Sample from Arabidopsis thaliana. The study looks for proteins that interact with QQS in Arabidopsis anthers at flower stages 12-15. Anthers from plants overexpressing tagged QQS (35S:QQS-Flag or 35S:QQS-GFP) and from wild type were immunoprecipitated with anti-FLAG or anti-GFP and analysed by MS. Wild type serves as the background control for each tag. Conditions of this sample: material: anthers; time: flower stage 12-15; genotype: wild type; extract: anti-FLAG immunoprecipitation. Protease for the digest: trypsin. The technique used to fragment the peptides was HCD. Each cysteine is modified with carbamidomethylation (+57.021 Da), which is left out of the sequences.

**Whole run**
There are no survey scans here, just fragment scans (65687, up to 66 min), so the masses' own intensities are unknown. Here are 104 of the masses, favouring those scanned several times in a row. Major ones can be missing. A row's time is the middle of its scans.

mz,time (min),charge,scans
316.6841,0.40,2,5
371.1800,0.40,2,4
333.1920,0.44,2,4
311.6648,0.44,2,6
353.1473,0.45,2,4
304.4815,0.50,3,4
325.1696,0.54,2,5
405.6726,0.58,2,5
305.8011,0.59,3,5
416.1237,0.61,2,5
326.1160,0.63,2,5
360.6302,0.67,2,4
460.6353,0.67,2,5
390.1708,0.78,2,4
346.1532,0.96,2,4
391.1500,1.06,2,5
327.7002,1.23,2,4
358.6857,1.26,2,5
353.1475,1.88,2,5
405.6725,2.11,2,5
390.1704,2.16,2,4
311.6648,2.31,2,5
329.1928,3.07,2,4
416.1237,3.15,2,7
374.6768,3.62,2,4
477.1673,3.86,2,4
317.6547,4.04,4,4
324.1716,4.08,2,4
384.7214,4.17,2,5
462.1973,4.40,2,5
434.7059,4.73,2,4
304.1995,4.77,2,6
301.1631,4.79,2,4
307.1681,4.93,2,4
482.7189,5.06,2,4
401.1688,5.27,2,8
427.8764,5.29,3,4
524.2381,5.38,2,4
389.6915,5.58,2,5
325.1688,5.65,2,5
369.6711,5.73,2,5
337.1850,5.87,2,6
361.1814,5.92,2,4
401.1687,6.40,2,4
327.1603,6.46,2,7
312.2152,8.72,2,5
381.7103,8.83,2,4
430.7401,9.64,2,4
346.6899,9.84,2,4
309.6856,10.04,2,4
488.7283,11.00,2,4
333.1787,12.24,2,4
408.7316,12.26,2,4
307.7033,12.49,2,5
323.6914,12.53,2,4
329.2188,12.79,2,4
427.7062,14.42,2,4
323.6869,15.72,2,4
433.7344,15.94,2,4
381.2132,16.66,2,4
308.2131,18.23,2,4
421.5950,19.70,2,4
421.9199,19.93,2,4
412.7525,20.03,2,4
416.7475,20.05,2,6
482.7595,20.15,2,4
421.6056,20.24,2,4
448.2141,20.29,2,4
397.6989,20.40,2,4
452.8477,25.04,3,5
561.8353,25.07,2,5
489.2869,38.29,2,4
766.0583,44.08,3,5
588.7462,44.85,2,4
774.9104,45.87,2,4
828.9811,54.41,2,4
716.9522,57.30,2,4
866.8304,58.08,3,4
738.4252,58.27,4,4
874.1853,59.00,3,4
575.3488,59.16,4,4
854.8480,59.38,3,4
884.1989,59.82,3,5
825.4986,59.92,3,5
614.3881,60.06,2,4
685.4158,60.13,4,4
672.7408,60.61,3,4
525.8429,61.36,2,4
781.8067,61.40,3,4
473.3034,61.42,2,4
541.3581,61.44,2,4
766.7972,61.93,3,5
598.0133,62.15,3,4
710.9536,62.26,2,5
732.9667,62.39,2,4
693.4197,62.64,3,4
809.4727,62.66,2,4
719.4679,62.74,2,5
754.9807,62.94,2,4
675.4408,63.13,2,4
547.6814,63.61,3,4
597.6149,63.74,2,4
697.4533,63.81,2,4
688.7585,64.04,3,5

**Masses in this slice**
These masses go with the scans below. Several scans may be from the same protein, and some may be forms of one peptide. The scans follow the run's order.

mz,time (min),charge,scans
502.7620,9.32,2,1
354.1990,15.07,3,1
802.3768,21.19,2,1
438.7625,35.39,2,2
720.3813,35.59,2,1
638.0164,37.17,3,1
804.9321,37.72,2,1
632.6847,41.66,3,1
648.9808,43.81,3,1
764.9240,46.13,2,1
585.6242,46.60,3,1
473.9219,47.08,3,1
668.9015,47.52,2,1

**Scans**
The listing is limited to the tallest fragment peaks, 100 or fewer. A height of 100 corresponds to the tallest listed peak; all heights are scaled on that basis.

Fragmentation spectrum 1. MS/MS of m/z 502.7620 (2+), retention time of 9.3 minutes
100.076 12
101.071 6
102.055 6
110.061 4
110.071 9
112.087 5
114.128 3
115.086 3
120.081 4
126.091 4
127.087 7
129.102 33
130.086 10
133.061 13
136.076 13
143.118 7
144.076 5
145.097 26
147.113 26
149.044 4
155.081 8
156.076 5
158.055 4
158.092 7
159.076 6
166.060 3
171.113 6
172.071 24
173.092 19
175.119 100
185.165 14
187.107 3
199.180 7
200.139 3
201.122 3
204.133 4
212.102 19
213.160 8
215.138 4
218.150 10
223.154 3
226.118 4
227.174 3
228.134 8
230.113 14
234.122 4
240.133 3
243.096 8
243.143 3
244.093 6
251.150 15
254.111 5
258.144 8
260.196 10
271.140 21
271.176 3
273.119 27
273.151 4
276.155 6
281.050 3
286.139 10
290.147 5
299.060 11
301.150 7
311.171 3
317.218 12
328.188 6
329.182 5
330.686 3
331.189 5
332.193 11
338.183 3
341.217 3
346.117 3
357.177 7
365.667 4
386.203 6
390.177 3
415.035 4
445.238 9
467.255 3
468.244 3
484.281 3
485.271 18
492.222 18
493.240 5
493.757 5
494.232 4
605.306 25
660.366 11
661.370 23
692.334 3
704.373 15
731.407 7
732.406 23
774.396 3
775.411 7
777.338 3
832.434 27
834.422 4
Peptide candidates:
* ATGAVLCGQK [99%]
Assigned peaks: 101.071 [imm(Q)] | 129.102 [y1-H2O] | 130.086 [y1-NH3] | 145.097 [a2] | 147.113 [y1] | 155.081 [b2-H2O] | 173.092 [b2] | 212.102 [b3-H2O] | 228.134 [internal GAV] | 230.113 [b3] | 258.144 [y2-NH3] | 301.150 [b4] | 329.182 [internal TGAV] | 332.193 [y3] | 341.217 [internal GAVL] | 346.117 [internal CGQ] | 492.222 [y4] | 493.757 [parent-H2O++] | 605.306 [y5] | 704.373 [y6] | 775.411 [y7] | 832.434 [y8]

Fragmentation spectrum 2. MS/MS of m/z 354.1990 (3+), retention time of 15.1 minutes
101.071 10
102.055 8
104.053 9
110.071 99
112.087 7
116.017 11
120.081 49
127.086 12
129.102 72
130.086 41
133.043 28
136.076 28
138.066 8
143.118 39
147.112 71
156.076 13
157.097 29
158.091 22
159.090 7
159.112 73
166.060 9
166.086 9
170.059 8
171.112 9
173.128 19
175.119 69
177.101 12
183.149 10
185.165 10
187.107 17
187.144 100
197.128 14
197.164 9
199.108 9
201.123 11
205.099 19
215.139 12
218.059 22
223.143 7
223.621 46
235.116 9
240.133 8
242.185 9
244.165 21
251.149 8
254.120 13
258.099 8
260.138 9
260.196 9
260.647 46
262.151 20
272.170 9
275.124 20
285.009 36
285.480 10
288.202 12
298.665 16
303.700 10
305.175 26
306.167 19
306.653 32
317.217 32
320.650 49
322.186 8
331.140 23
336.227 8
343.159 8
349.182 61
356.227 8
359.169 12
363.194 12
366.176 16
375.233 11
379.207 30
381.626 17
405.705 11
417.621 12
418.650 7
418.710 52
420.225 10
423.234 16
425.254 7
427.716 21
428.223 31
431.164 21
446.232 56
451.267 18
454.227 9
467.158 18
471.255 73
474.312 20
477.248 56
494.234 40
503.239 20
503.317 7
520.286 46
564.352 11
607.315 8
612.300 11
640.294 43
Peptide candidates:
* KINDLCGIK [99%]
Assigned peaks: 129.102 [y1-H2O] | 130.086 [y1-NH3] | 133.043 [imm(C(cam))] | 147.112 [y1] | 159.112 [y3++] | 242.185 [b2] | 260.196 [y2] | 317.217 [y3] | 356.227 [b3] | 454.227 [b4-NH3] | 471.255 [b4] | 477.248 [y4]

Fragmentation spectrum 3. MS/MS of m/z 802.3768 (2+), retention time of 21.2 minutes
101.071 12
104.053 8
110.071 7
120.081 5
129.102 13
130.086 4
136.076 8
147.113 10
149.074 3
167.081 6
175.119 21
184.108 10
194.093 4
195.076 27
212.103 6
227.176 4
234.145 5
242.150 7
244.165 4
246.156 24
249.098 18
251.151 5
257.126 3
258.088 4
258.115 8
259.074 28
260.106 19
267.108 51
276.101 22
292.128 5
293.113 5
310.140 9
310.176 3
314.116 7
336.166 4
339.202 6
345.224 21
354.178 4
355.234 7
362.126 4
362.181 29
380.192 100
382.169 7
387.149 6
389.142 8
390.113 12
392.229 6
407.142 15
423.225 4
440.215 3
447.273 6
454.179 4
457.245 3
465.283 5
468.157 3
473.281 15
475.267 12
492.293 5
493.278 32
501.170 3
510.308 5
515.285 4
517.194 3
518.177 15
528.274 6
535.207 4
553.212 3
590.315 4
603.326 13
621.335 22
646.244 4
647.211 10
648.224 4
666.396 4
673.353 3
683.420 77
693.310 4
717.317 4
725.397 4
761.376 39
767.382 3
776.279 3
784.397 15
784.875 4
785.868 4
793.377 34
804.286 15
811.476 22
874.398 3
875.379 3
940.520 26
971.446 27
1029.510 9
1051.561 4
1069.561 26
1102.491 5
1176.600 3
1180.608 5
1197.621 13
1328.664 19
Peptide candidates:
* QM[Oxidation]MQEEQPLQVAR [90%]
Assigned peaks: 101.071 [a1] | 104.053 [imm(M)] | 175.119 [y1] | 212.103 [b2-CH4SO] | 246.156 [y2] | 258.088 [b2-H2O] | 259.074 [b2-NH3] | 276.101 [b2] | 339.202 [internal QPL] | 345.224 [y3] | 387.149 [internal QEE] | 390.113 [b3-NH3] | 407.142 [b3] | 473.281 [y4] | 517.194 [b4-H2O] | 518.177 [b4-NH3] | 590.315 [y10-H2O++] | 647.211 [b5-NH3] | 666.396 [y6-NH3] | 683.420 [y6] | 793.377 [parent-H2O++] | 811.476 [y7] | 940.520 [y8] | 1051.561 [y9-H2O] | 1069.561 [y9] | 1197.621 [y10] | 1328.664 [y11]

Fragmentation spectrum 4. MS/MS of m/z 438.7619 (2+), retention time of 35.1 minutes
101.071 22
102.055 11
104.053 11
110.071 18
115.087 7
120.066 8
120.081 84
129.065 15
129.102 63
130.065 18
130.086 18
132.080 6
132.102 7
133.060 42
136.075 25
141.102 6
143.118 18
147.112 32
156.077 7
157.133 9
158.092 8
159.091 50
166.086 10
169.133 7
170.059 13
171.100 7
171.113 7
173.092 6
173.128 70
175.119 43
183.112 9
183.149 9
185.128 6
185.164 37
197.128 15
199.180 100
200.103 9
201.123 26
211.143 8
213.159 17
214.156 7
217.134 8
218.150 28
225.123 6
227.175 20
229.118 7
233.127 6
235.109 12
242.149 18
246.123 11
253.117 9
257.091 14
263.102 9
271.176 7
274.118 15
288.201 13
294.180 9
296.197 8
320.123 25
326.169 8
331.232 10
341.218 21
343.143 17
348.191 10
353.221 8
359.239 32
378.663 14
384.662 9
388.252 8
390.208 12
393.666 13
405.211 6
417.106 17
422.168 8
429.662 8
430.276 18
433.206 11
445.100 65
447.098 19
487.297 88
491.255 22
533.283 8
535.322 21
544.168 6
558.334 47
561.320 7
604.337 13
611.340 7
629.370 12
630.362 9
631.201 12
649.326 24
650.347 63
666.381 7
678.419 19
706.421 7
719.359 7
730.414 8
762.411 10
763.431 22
Peptide candidates:
* LIDFGLAK [75%]
* IIDFGLAK [25%]
Assigned peaks (best match): 120.081 [imm(F)] | 129.102 [y1-H2O] | 130.086 [y1-NH3] | 147.112 [y1] | 199.180 [a2] | 201.123 [y2-NH3] | 218.150 [y2] | 227.175 [b2] | 242.149 [internal GLA] | 320.123 [internal DFG] | 331.232 [y3] | 388.252 [y4] | 433.206 [internal IDFG] | 535.322 [y5] | 650.347 [y6] | 730.414 [b7] | 763.431 [y7]
Probably co-isolated: VLQLETAAGAAIR, 3+, precursor 438.26. Ions: 175.119 [y1] | 213.159 [b2] | 288.201 [y2] | 341.218 [b3] | 359.239 [y3] | 430.276 [y4] | 487.297 [y5] | 558.334 [y6] | 629.370 [y7]

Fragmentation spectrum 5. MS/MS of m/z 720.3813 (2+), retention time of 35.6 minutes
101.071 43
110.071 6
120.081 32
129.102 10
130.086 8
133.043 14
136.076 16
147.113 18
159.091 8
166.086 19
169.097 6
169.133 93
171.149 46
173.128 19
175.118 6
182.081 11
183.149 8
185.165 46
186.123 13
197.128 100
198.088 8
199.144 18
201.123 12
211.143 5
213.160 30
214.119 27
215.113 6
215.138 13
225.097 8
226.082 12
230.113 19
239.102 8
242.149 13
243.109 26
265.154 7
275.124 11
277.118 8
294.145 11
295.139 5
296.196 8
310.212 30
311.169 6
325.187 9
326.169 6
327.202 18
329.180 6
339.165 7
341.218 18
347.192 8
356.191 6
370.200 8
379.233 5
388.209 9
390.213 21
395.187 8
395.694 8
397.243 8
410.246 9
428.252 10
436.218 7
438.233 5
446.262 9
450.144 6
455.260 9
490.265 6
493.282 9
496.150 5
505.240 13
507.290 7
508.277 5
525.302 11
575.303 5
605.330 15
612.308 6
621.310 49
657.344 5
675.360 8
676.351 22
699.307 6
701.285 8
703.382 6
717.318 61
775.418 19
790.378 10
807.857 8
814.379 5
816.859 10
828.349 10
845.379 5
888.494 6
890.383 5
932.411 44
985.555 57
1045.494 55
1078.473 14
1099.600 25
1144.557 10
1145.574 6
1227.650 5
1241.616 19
Peptide candidates:
* VVPVLSQPDDGWK [99%]
Assigned peaks: 101.071 [imm(Q)] | 129.102 [y1-H2O] | 130.086 [y1-NH3] | 147.113 [y1] | 159.091 [imm(W)] | 171.149 [a2] | 199.144 [b2] | 296.196 [b3] | 310.212 [internal PVL] | 311.169 [internal LSQ-H2O] | 329.180 [internal LSQ] | 390.213 [y3] | 397.243 [internal PVLS] | 428.252 [internal VLSQ] | 505.240 [y4] | 525.302 [internal PVLSQ] | 612.308 [y11-H2O++] | 621.310 [y11++] | 699.307 [y6-H2O] | 717.318 [y6] | 828.349 [y7-NH3] | 845.379 [y7] | 932.411 [y8] | 1045.494 [y9] | 1144.557 [y10] | 1241.616 [y11]
Probably co-isolated: VLQNPIVTEVAEK, 2+, precursor 720.41. Ions: 213.160 [b2] | 341.218 [b3] | 347.192 [y3] | 446.262 [y4] | 455.260 [b4] | 575.303 [y5] | 676.351 [y6] | 775.418 [y7] | 985.555 [y9] | 1099.600 [y10] | 1227.650 [y11]

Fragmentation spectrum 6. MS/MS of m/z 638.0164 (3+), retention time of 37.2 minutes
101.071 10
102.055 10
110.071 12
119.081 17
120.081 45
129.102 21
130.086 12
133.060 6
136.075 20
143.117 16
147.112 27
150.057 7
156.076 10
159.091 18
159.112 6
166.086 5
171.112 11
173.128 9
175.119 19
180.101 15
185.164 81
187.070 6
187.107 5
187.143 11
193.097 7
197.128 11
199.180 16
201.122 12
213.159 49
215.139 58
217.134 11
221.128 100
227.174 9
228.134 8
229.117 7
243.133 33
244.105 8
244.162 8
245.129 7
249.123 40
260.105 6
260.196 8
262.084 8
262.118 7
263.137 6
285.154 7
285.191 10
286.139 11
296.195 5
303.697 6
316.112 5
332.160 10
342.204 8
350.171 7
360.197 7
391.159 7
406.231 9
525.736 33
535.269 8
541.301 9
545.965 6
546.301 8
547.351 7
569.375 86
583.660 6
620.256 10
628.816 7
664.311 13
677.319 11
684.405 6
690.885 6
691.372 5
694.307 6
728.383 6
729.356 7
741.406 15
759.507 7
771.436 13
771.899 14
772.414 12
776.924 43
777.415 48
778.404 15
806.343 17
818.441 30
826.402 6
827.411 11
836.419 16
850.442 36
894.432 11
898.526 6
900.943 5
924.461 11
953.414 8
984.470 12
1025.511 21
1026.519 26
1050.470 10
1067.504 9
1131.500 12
Peptide candidates:
* VLM[Oxidation]ATNRPDTLDPALLR [99%]
Assigned peaks: 175.119 [y1] | 185.164 [a2] | 213.159 [b2] | 285.191 [y5++] | 296.195 [b3-CH4SO] | 360.197 [b3] | 569.375 [y5] | 684.405 [y6] | 690.885 [y12++] | 741.406 [y13++] | 776.924 [y14++] | 818.441 [y15-CH4SO++] | 850.442 [y15++] | 898.526 [y8]

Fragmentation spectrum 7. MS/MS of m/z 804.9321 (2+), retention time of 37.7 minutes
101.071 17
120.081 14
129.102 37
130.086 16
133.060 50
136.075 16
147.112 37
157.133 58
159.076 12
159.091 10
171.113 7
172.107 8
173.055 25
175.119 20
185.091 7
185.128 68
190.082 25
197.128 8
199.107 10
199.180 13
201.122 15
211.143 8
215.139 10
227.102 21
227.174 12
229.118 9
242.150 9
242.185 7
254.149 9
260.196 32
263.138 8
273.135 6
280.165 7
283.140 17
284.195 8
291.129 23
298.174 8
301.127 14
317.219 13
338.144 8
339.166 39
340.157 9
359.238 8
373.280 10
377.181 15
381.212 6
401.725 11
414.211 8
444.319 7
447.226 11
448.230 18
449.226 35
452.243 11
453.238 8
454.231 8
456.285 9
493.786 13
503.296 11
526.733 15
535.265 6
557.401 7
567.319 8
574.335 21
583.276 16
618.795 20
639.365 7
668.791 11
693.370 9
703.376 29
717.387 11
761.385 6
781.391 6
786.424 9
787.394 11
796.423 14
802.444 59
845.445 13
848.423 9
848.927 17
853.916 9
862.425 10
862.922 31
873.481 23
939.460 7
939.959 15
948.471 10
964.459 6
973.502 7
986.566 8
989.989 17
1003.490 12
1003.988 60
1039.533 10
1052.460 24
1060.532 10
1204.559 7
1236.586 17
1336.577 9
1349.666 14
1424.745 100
Peptide candidates:
* NPRPLDEDDIALLK [90%]
Assigned peaks: 129.102 [y1-H2O] | 130.086 [y1-NH3] | 147.112 [y1] | 242.185 [y2-H2O] | 260.196 [y2] | 373.280 [y3] | 444.319 [y4] | 448.230 [b4-NH3] | 526.733 [b9++] | 557.401 [y5] | 583.276 [b10++] | 618.795 [b11++] | 693.370 [b6] | 796.423 [parent-NH3++] | 1052.460 [b9] | 1236.586 [b11] | 1349.666 [b12]

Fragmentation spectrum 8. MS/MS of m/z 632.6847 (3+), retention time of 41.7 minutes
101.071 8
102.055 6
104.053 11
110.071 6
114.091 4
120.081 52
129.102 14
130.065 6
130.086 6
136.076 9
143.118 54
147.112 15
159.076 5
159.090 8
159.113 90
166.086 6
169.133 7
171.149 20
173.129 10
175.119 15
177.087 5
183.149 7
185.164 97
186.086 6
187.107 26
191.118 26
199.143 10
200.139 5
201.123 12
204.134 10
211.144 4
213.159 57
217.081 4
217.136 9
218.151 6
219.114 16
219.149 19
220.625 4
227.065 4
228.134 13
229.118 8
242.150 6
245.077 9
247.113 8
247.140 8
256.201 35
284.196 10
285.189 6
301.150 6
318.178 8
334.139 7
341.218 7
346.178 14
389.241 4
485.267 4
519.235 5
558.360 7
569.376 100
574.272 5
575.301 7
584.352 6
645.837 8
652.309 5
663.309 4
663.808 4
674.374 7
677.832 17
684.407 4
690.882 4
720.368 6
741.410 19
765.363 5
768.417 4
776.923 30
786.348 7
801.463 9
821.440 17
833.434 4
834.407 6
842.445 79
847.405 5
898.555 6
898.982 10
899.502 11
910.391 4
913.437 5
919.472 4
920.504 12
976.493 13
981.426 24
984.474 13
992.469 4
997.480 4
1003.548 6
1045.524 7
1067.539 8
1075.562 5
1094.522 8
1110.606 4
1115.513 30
Compared with scan 6, this peptide measures about 16.00 Da lighter. Recurring here: that scan's b2, y1, y5, y5++, y6, y12++, y13++ and y14++. Moved by the same mass, divided by the ion's charge: that scan's y15++ to 842.445.
Peptide candidates:
* VLMATNRPDTLDPALLR [99%]
Assigned peaks: 104.053 [imm(M)] | 175.119 [y1] | 185.164 [a2] | 213.159 [b2] | 285.189 [y5++] | 569.376 [y5] | 684.407 [y6] | 690.882 [y12++] | 741.410 [y13++] | 768.417 [b7-H2O] | 776.923 [y14++] | 833.434 [y15-H2O++] | 842.445 [y15++] | 898.982 [y16++] | 1110.606 [y10]

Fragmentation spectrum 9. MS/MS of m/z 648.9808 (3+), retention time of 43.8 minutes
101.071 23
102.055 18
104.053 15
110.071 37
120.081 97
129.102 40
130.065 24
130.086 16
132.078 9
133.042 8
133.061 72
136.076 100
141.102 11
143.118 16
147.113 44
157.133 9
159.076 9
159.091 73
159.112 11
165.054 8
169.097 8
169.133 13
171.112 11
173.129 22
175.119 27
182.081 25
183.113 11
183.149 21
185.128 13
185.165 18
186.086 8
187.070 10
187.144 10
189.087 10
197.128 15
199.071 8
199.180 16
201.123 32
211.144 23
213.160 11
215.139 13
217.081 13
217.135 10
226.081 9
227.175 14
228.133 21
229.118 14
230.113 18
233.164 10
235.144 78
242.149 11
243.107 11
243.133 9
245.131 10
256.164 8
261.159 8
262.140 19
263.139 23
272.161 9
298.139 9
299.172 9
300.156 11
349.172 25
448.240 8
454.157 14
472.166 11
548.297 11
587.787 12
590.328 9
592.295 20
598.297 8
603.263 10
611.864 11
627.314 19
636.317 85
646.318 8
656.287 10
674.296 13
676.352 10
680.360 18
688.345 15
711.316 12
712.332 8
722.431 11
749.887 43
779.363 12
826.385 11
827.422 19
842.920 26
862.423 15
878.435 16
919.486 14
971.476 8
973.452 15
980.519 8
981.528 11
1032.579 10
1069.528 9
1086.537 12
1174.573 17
Peptide candidates:
* ESDTGLAPPSQWDLVSDK [99%]
Assigned peaks: 101.071 [imm(Q)] | 102.055 [a1] | 129.102 [y1-H2O] | 130.086 [y1-NH3] | 147.113 [y1] | 159.091 [imm(W)] | 189.087 [a2] | 199.071 [b2-H2O] | 217.081 [b2] | 242.149 [internal GLA] | 262.140 [y2] | 272.161 [y5-H2O++] | 349.172 [y3] | 448.240 [y4] | 472.166 [b5-H2O] | 587.787 [y10++] | 603.263 [b6] | 627.314 [y11-H2O++] | 636.317 [y11++] | 656.287 [b7-H2O] | 674.296 [b7] | 676.352 [y6] | 862.423 [y7] | 1174.573 [y10]

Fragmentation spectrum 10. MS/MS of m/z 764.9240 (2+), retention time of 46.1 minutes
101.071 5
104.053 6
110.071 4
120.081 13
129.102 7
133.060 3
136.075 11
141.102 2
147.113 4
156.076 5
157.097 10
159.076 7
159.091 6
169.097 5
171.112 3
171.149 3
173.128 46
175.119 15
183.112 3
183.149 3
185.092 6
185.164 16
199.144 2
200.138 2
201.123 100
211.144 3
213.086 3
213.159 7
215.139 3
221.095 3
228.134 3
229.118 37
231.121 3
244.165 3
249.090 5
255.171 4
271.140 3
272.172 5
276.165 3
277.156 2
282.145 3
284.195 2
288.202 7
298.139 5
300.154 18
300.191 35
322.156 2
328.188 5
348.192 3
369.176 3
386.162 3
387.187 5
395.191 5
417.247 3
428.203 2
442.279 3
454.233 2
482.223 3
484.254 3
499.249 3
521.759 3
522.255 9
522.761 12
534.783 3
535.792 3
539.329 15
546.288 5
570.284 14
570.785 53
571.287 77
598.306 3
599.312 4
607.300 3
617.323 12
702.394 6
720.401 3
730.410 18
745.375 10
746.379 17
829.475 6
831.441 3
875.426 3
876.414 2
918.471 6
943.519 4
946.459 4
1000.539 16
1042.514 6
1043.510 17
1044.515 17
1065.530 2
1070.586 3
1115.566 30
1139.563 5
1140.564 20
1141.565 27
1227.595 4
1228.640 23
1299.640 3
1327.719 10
Peptide candidates:
* TVVIDGNVIAEEIR isolated at M+1 [99%]
Assigned peaks: 173.128 [a2] | 175.119 [y1] | 183.112 [b2-H2O] | 201.123 [b2] | 271.140 [internal GNV] | 284.195 [internal VIA] | 288.202 [y2] | 300.191 [b3] | 328.188 [internal VID] | 417.247 [y3] | 546.288 [y4] | 599.312 [y5-H2O] | 617.323 [y5] | 730.410 [y6] | 829.475 [y7] | 943.519 [y8] | 1000.539 [y9] | 1115.566 [y10] | 1228.640 [y11] | 1327.719 [y12]

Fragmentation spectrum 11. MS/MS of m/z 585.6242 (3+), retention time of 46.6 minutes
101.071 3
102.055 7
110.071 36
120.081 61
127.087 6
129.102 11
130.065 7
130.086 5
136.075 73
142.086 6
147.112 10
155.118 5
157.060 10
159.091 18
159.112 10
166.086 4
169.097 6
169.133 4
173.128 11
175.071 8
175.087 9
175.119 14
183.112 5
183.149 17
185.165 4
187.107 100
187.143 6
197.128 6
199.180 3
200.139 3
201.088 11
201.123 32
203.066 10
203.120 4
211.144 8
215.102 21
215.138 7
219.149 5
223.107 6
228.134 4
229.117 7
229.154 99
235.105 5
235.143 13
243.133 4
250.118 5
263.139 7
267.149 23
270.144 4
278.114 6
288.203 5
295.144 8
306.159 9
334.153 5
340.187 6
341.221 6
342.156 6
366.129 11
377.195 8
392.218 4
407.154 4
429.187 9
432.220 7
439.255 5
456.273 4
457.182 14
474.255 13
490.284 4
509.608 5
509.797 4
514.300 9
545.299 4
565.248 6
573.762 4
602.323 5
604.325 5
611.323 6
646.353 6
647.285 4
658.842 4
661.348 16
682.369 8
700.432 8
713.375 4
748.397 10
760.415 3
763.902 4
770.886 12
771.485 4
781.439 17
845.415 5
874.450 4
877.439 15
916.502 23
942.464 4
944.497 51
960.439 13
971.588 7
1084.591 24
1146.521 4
Peptide candidates:
* DVDGFHPLNVGNLAMR [99%]
Assigned peaks: 110.071 [imm(H)] | 120.081 [imm(F)] | 175.119 [y1] | 187.107 [a2] | 215.102 [b2] | 306.159 [y2] | 342.156 [internal GFH] | 377.195 [y3] | 457.182 [internal DGFH] | 490.284 [y4] | 604.325 [y5] | 611.323 [y11++] | 661.348 [y6] | 713.375 [y13++] | 760.415 [y7] | 770.886 [y14++] | 874.450 [y8] | 1084.591 [y10]
Probably co-isolated: SDYVFWDSFHPTEK, 3+, precursor 586.60. Ions: 147.112 [y1] | 203.066 [b2] | 366.129 [b3] | 474.255 [y4] | 845.415 [y7] | 960.439 [y8] | 1146.521 [y9]

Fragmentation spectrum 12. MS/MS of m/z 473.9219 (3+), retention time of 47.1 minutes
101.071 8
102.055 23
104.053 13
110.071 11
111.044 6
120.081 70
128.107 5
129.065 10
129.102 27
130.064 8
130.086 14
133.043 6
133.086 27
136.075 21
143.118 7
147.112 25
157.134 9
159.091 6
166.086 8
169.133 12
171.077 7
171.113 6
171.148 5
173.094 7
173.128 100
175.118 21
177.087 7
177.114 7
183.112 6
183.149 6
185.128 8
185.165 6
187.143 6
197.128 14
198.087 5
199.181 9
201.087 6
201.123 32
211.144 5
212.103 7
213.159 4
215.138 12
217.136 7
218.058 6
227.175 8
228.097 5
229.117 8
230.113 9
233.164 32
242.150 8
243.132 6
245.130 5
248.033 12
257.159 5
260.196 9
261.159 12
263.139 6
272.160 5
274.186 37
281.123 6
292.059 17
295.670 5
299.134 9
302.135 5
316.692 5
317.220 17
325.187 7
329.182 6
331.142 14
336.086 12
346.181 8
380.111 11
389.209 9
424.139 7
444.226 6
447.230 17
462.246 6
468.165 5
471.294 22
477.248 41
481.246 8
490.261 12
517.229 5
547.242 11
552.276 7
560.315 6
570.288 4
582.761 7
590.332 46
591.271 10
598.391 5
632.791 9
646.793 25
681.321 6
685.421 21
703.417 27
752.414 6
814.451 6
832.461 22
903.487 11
Peptide candidates:
* SIAGSTAEILCGLK [99%]
Assigned peaks: 102.055 [imm(E)] | 129.102 [y1-H2O] | 130.086 [y1-NH3] | 133.043 [imm(C(cam))] | 147.112 [y1] | 173.128 [a2] | 183.112 [b2-H2O] | 201.123 [b2] | 242.150 [internal IAG] | 260.196 [y2] | 272.160 [b3] | 295.670 [y5++] | 302.135 [internal TAE] | 317.220 [y3] | 329.182 [b4] | 331.142 [internal LCG] | 444.226 [internal ILCG] | 477.248 [y4] | 570.288 [b7-H2O] | 590.332 [y5] | 703.417 [y6] | 814.451 [y7-H2O] | 832.461 [y7] | 903.487 [y8]

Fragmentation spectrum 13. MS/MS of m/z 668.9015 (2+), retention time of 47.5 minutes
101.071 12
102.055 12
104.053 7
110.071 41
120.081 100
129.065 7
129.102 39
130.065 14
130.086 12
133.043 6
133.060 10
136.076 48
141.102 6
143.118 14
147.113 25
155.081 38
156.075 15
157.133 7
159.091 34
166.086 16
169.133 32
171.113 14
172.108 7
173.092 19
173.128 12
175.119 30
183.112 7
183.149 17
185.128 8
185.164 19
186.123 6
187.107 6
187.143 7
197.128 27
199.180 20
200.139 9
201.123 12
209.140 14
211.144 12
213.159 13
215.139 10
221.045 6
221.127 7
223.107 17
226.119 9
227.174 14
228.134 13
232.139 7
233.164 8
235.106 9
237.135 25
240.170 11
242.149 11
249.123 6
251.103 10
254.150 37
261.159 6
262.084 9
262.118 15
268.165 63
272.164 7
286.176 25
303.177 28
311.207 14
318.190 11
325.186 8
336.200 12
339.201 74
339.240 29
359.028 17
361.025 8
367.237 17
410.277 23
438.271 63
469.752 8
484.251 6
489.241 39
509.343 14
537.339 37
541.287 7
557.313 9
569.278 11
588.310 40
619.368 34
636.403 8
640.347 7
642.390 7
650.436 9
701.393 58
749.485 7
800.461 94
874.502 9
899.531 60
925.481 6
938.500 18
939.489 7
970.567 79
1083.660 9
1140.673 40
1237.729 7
Peptide candidates:
* VPGLAVVLVGEQR [99%]
Assigned peaks: 101.071 [imm(Q)] | 102.055 [imm(E)] | 169.133 [a2] | 175.119 [y1] | 197.128 [b2] | 242.149 [internal GLA] | 254.150 [b3] | 268.165 [internal PGL] | 303.177 [y2] | 339.201 [internal PGLA] | 339.240 [a4] | 367.237 [b4] | 410.277 [a5] | 438.271 [b5] | 489.241 [y4] | 509.343 [a6] | 537.339 [b6] | 588.310 [y5] | 619.368 [y12++] | 636.403 [b7] | 701.393 [y6] | 749.485 [b8] | 800.461 [y7] | 899.531 [y8] | 970.567 [y9] | 1083.660 [y10] | 1140.673 [y11] | 1237.729 [y12]

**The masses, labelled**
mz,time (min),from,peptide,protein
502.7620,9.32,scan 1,ATGAVLCGQK,FNRL
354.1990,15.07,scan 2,KINDLCGIK,RPT1A (or a close relative)
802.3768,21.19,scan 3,QM[Oxidation]MQEEQPLQVAR,RPT1A
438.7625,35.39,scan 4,LIDFGLAK (I or L uncertain),CKL3 (or a close relative)
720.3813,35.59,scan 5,VVPVLSQPDDGWK,FNRL
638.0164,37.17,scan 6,VLM[Oxidation]ATNRPDTLDPALLR,RPT1A
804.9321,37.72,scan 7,NPRPLDEDDIALLK,RPT1A
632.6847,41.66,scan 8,VLMATNRPDTLDPALLR,RPT1A
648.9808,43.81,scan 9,ESDTGLAPPSQWDLVSDK,RPT1A
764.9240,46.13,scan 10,TVVIDGNVIAEEIR isolated at M+1,FOLD1
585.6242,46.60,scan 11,DVDGFHPLNVGNLAMR,FOLD1
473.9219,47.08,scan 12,SIAGSTAEILCGLK,FNRL
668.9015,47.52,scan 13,VPGLAVVLVGEQR,FOLD1

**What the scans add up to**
- Scans 1, 5 and 12: 3 peptides of F9L1.8 protein (FNRL, Q9XI55). These scans cover residues 131-144, 229-241 and 262-271 of its 295 residues.
- Scans 2, 3, 6, 7, 8 and 9: 5 peptides of 26S proteasome regulatory subunit 7 homolog A (RPT1A, Q9SSB5). These scans cover residues 14-27, 51-90 and 310-326 of its 426 residues. 1 of the peptides could also come from a close relative.
- Scans 10, 11 and 13: 3 peptides of Bifunctional protein FolD 1, mitochondrial (FOLD1, A2RVV7). These scans cover residues 63-76, 93-105 and 179-194 of its 352 residues.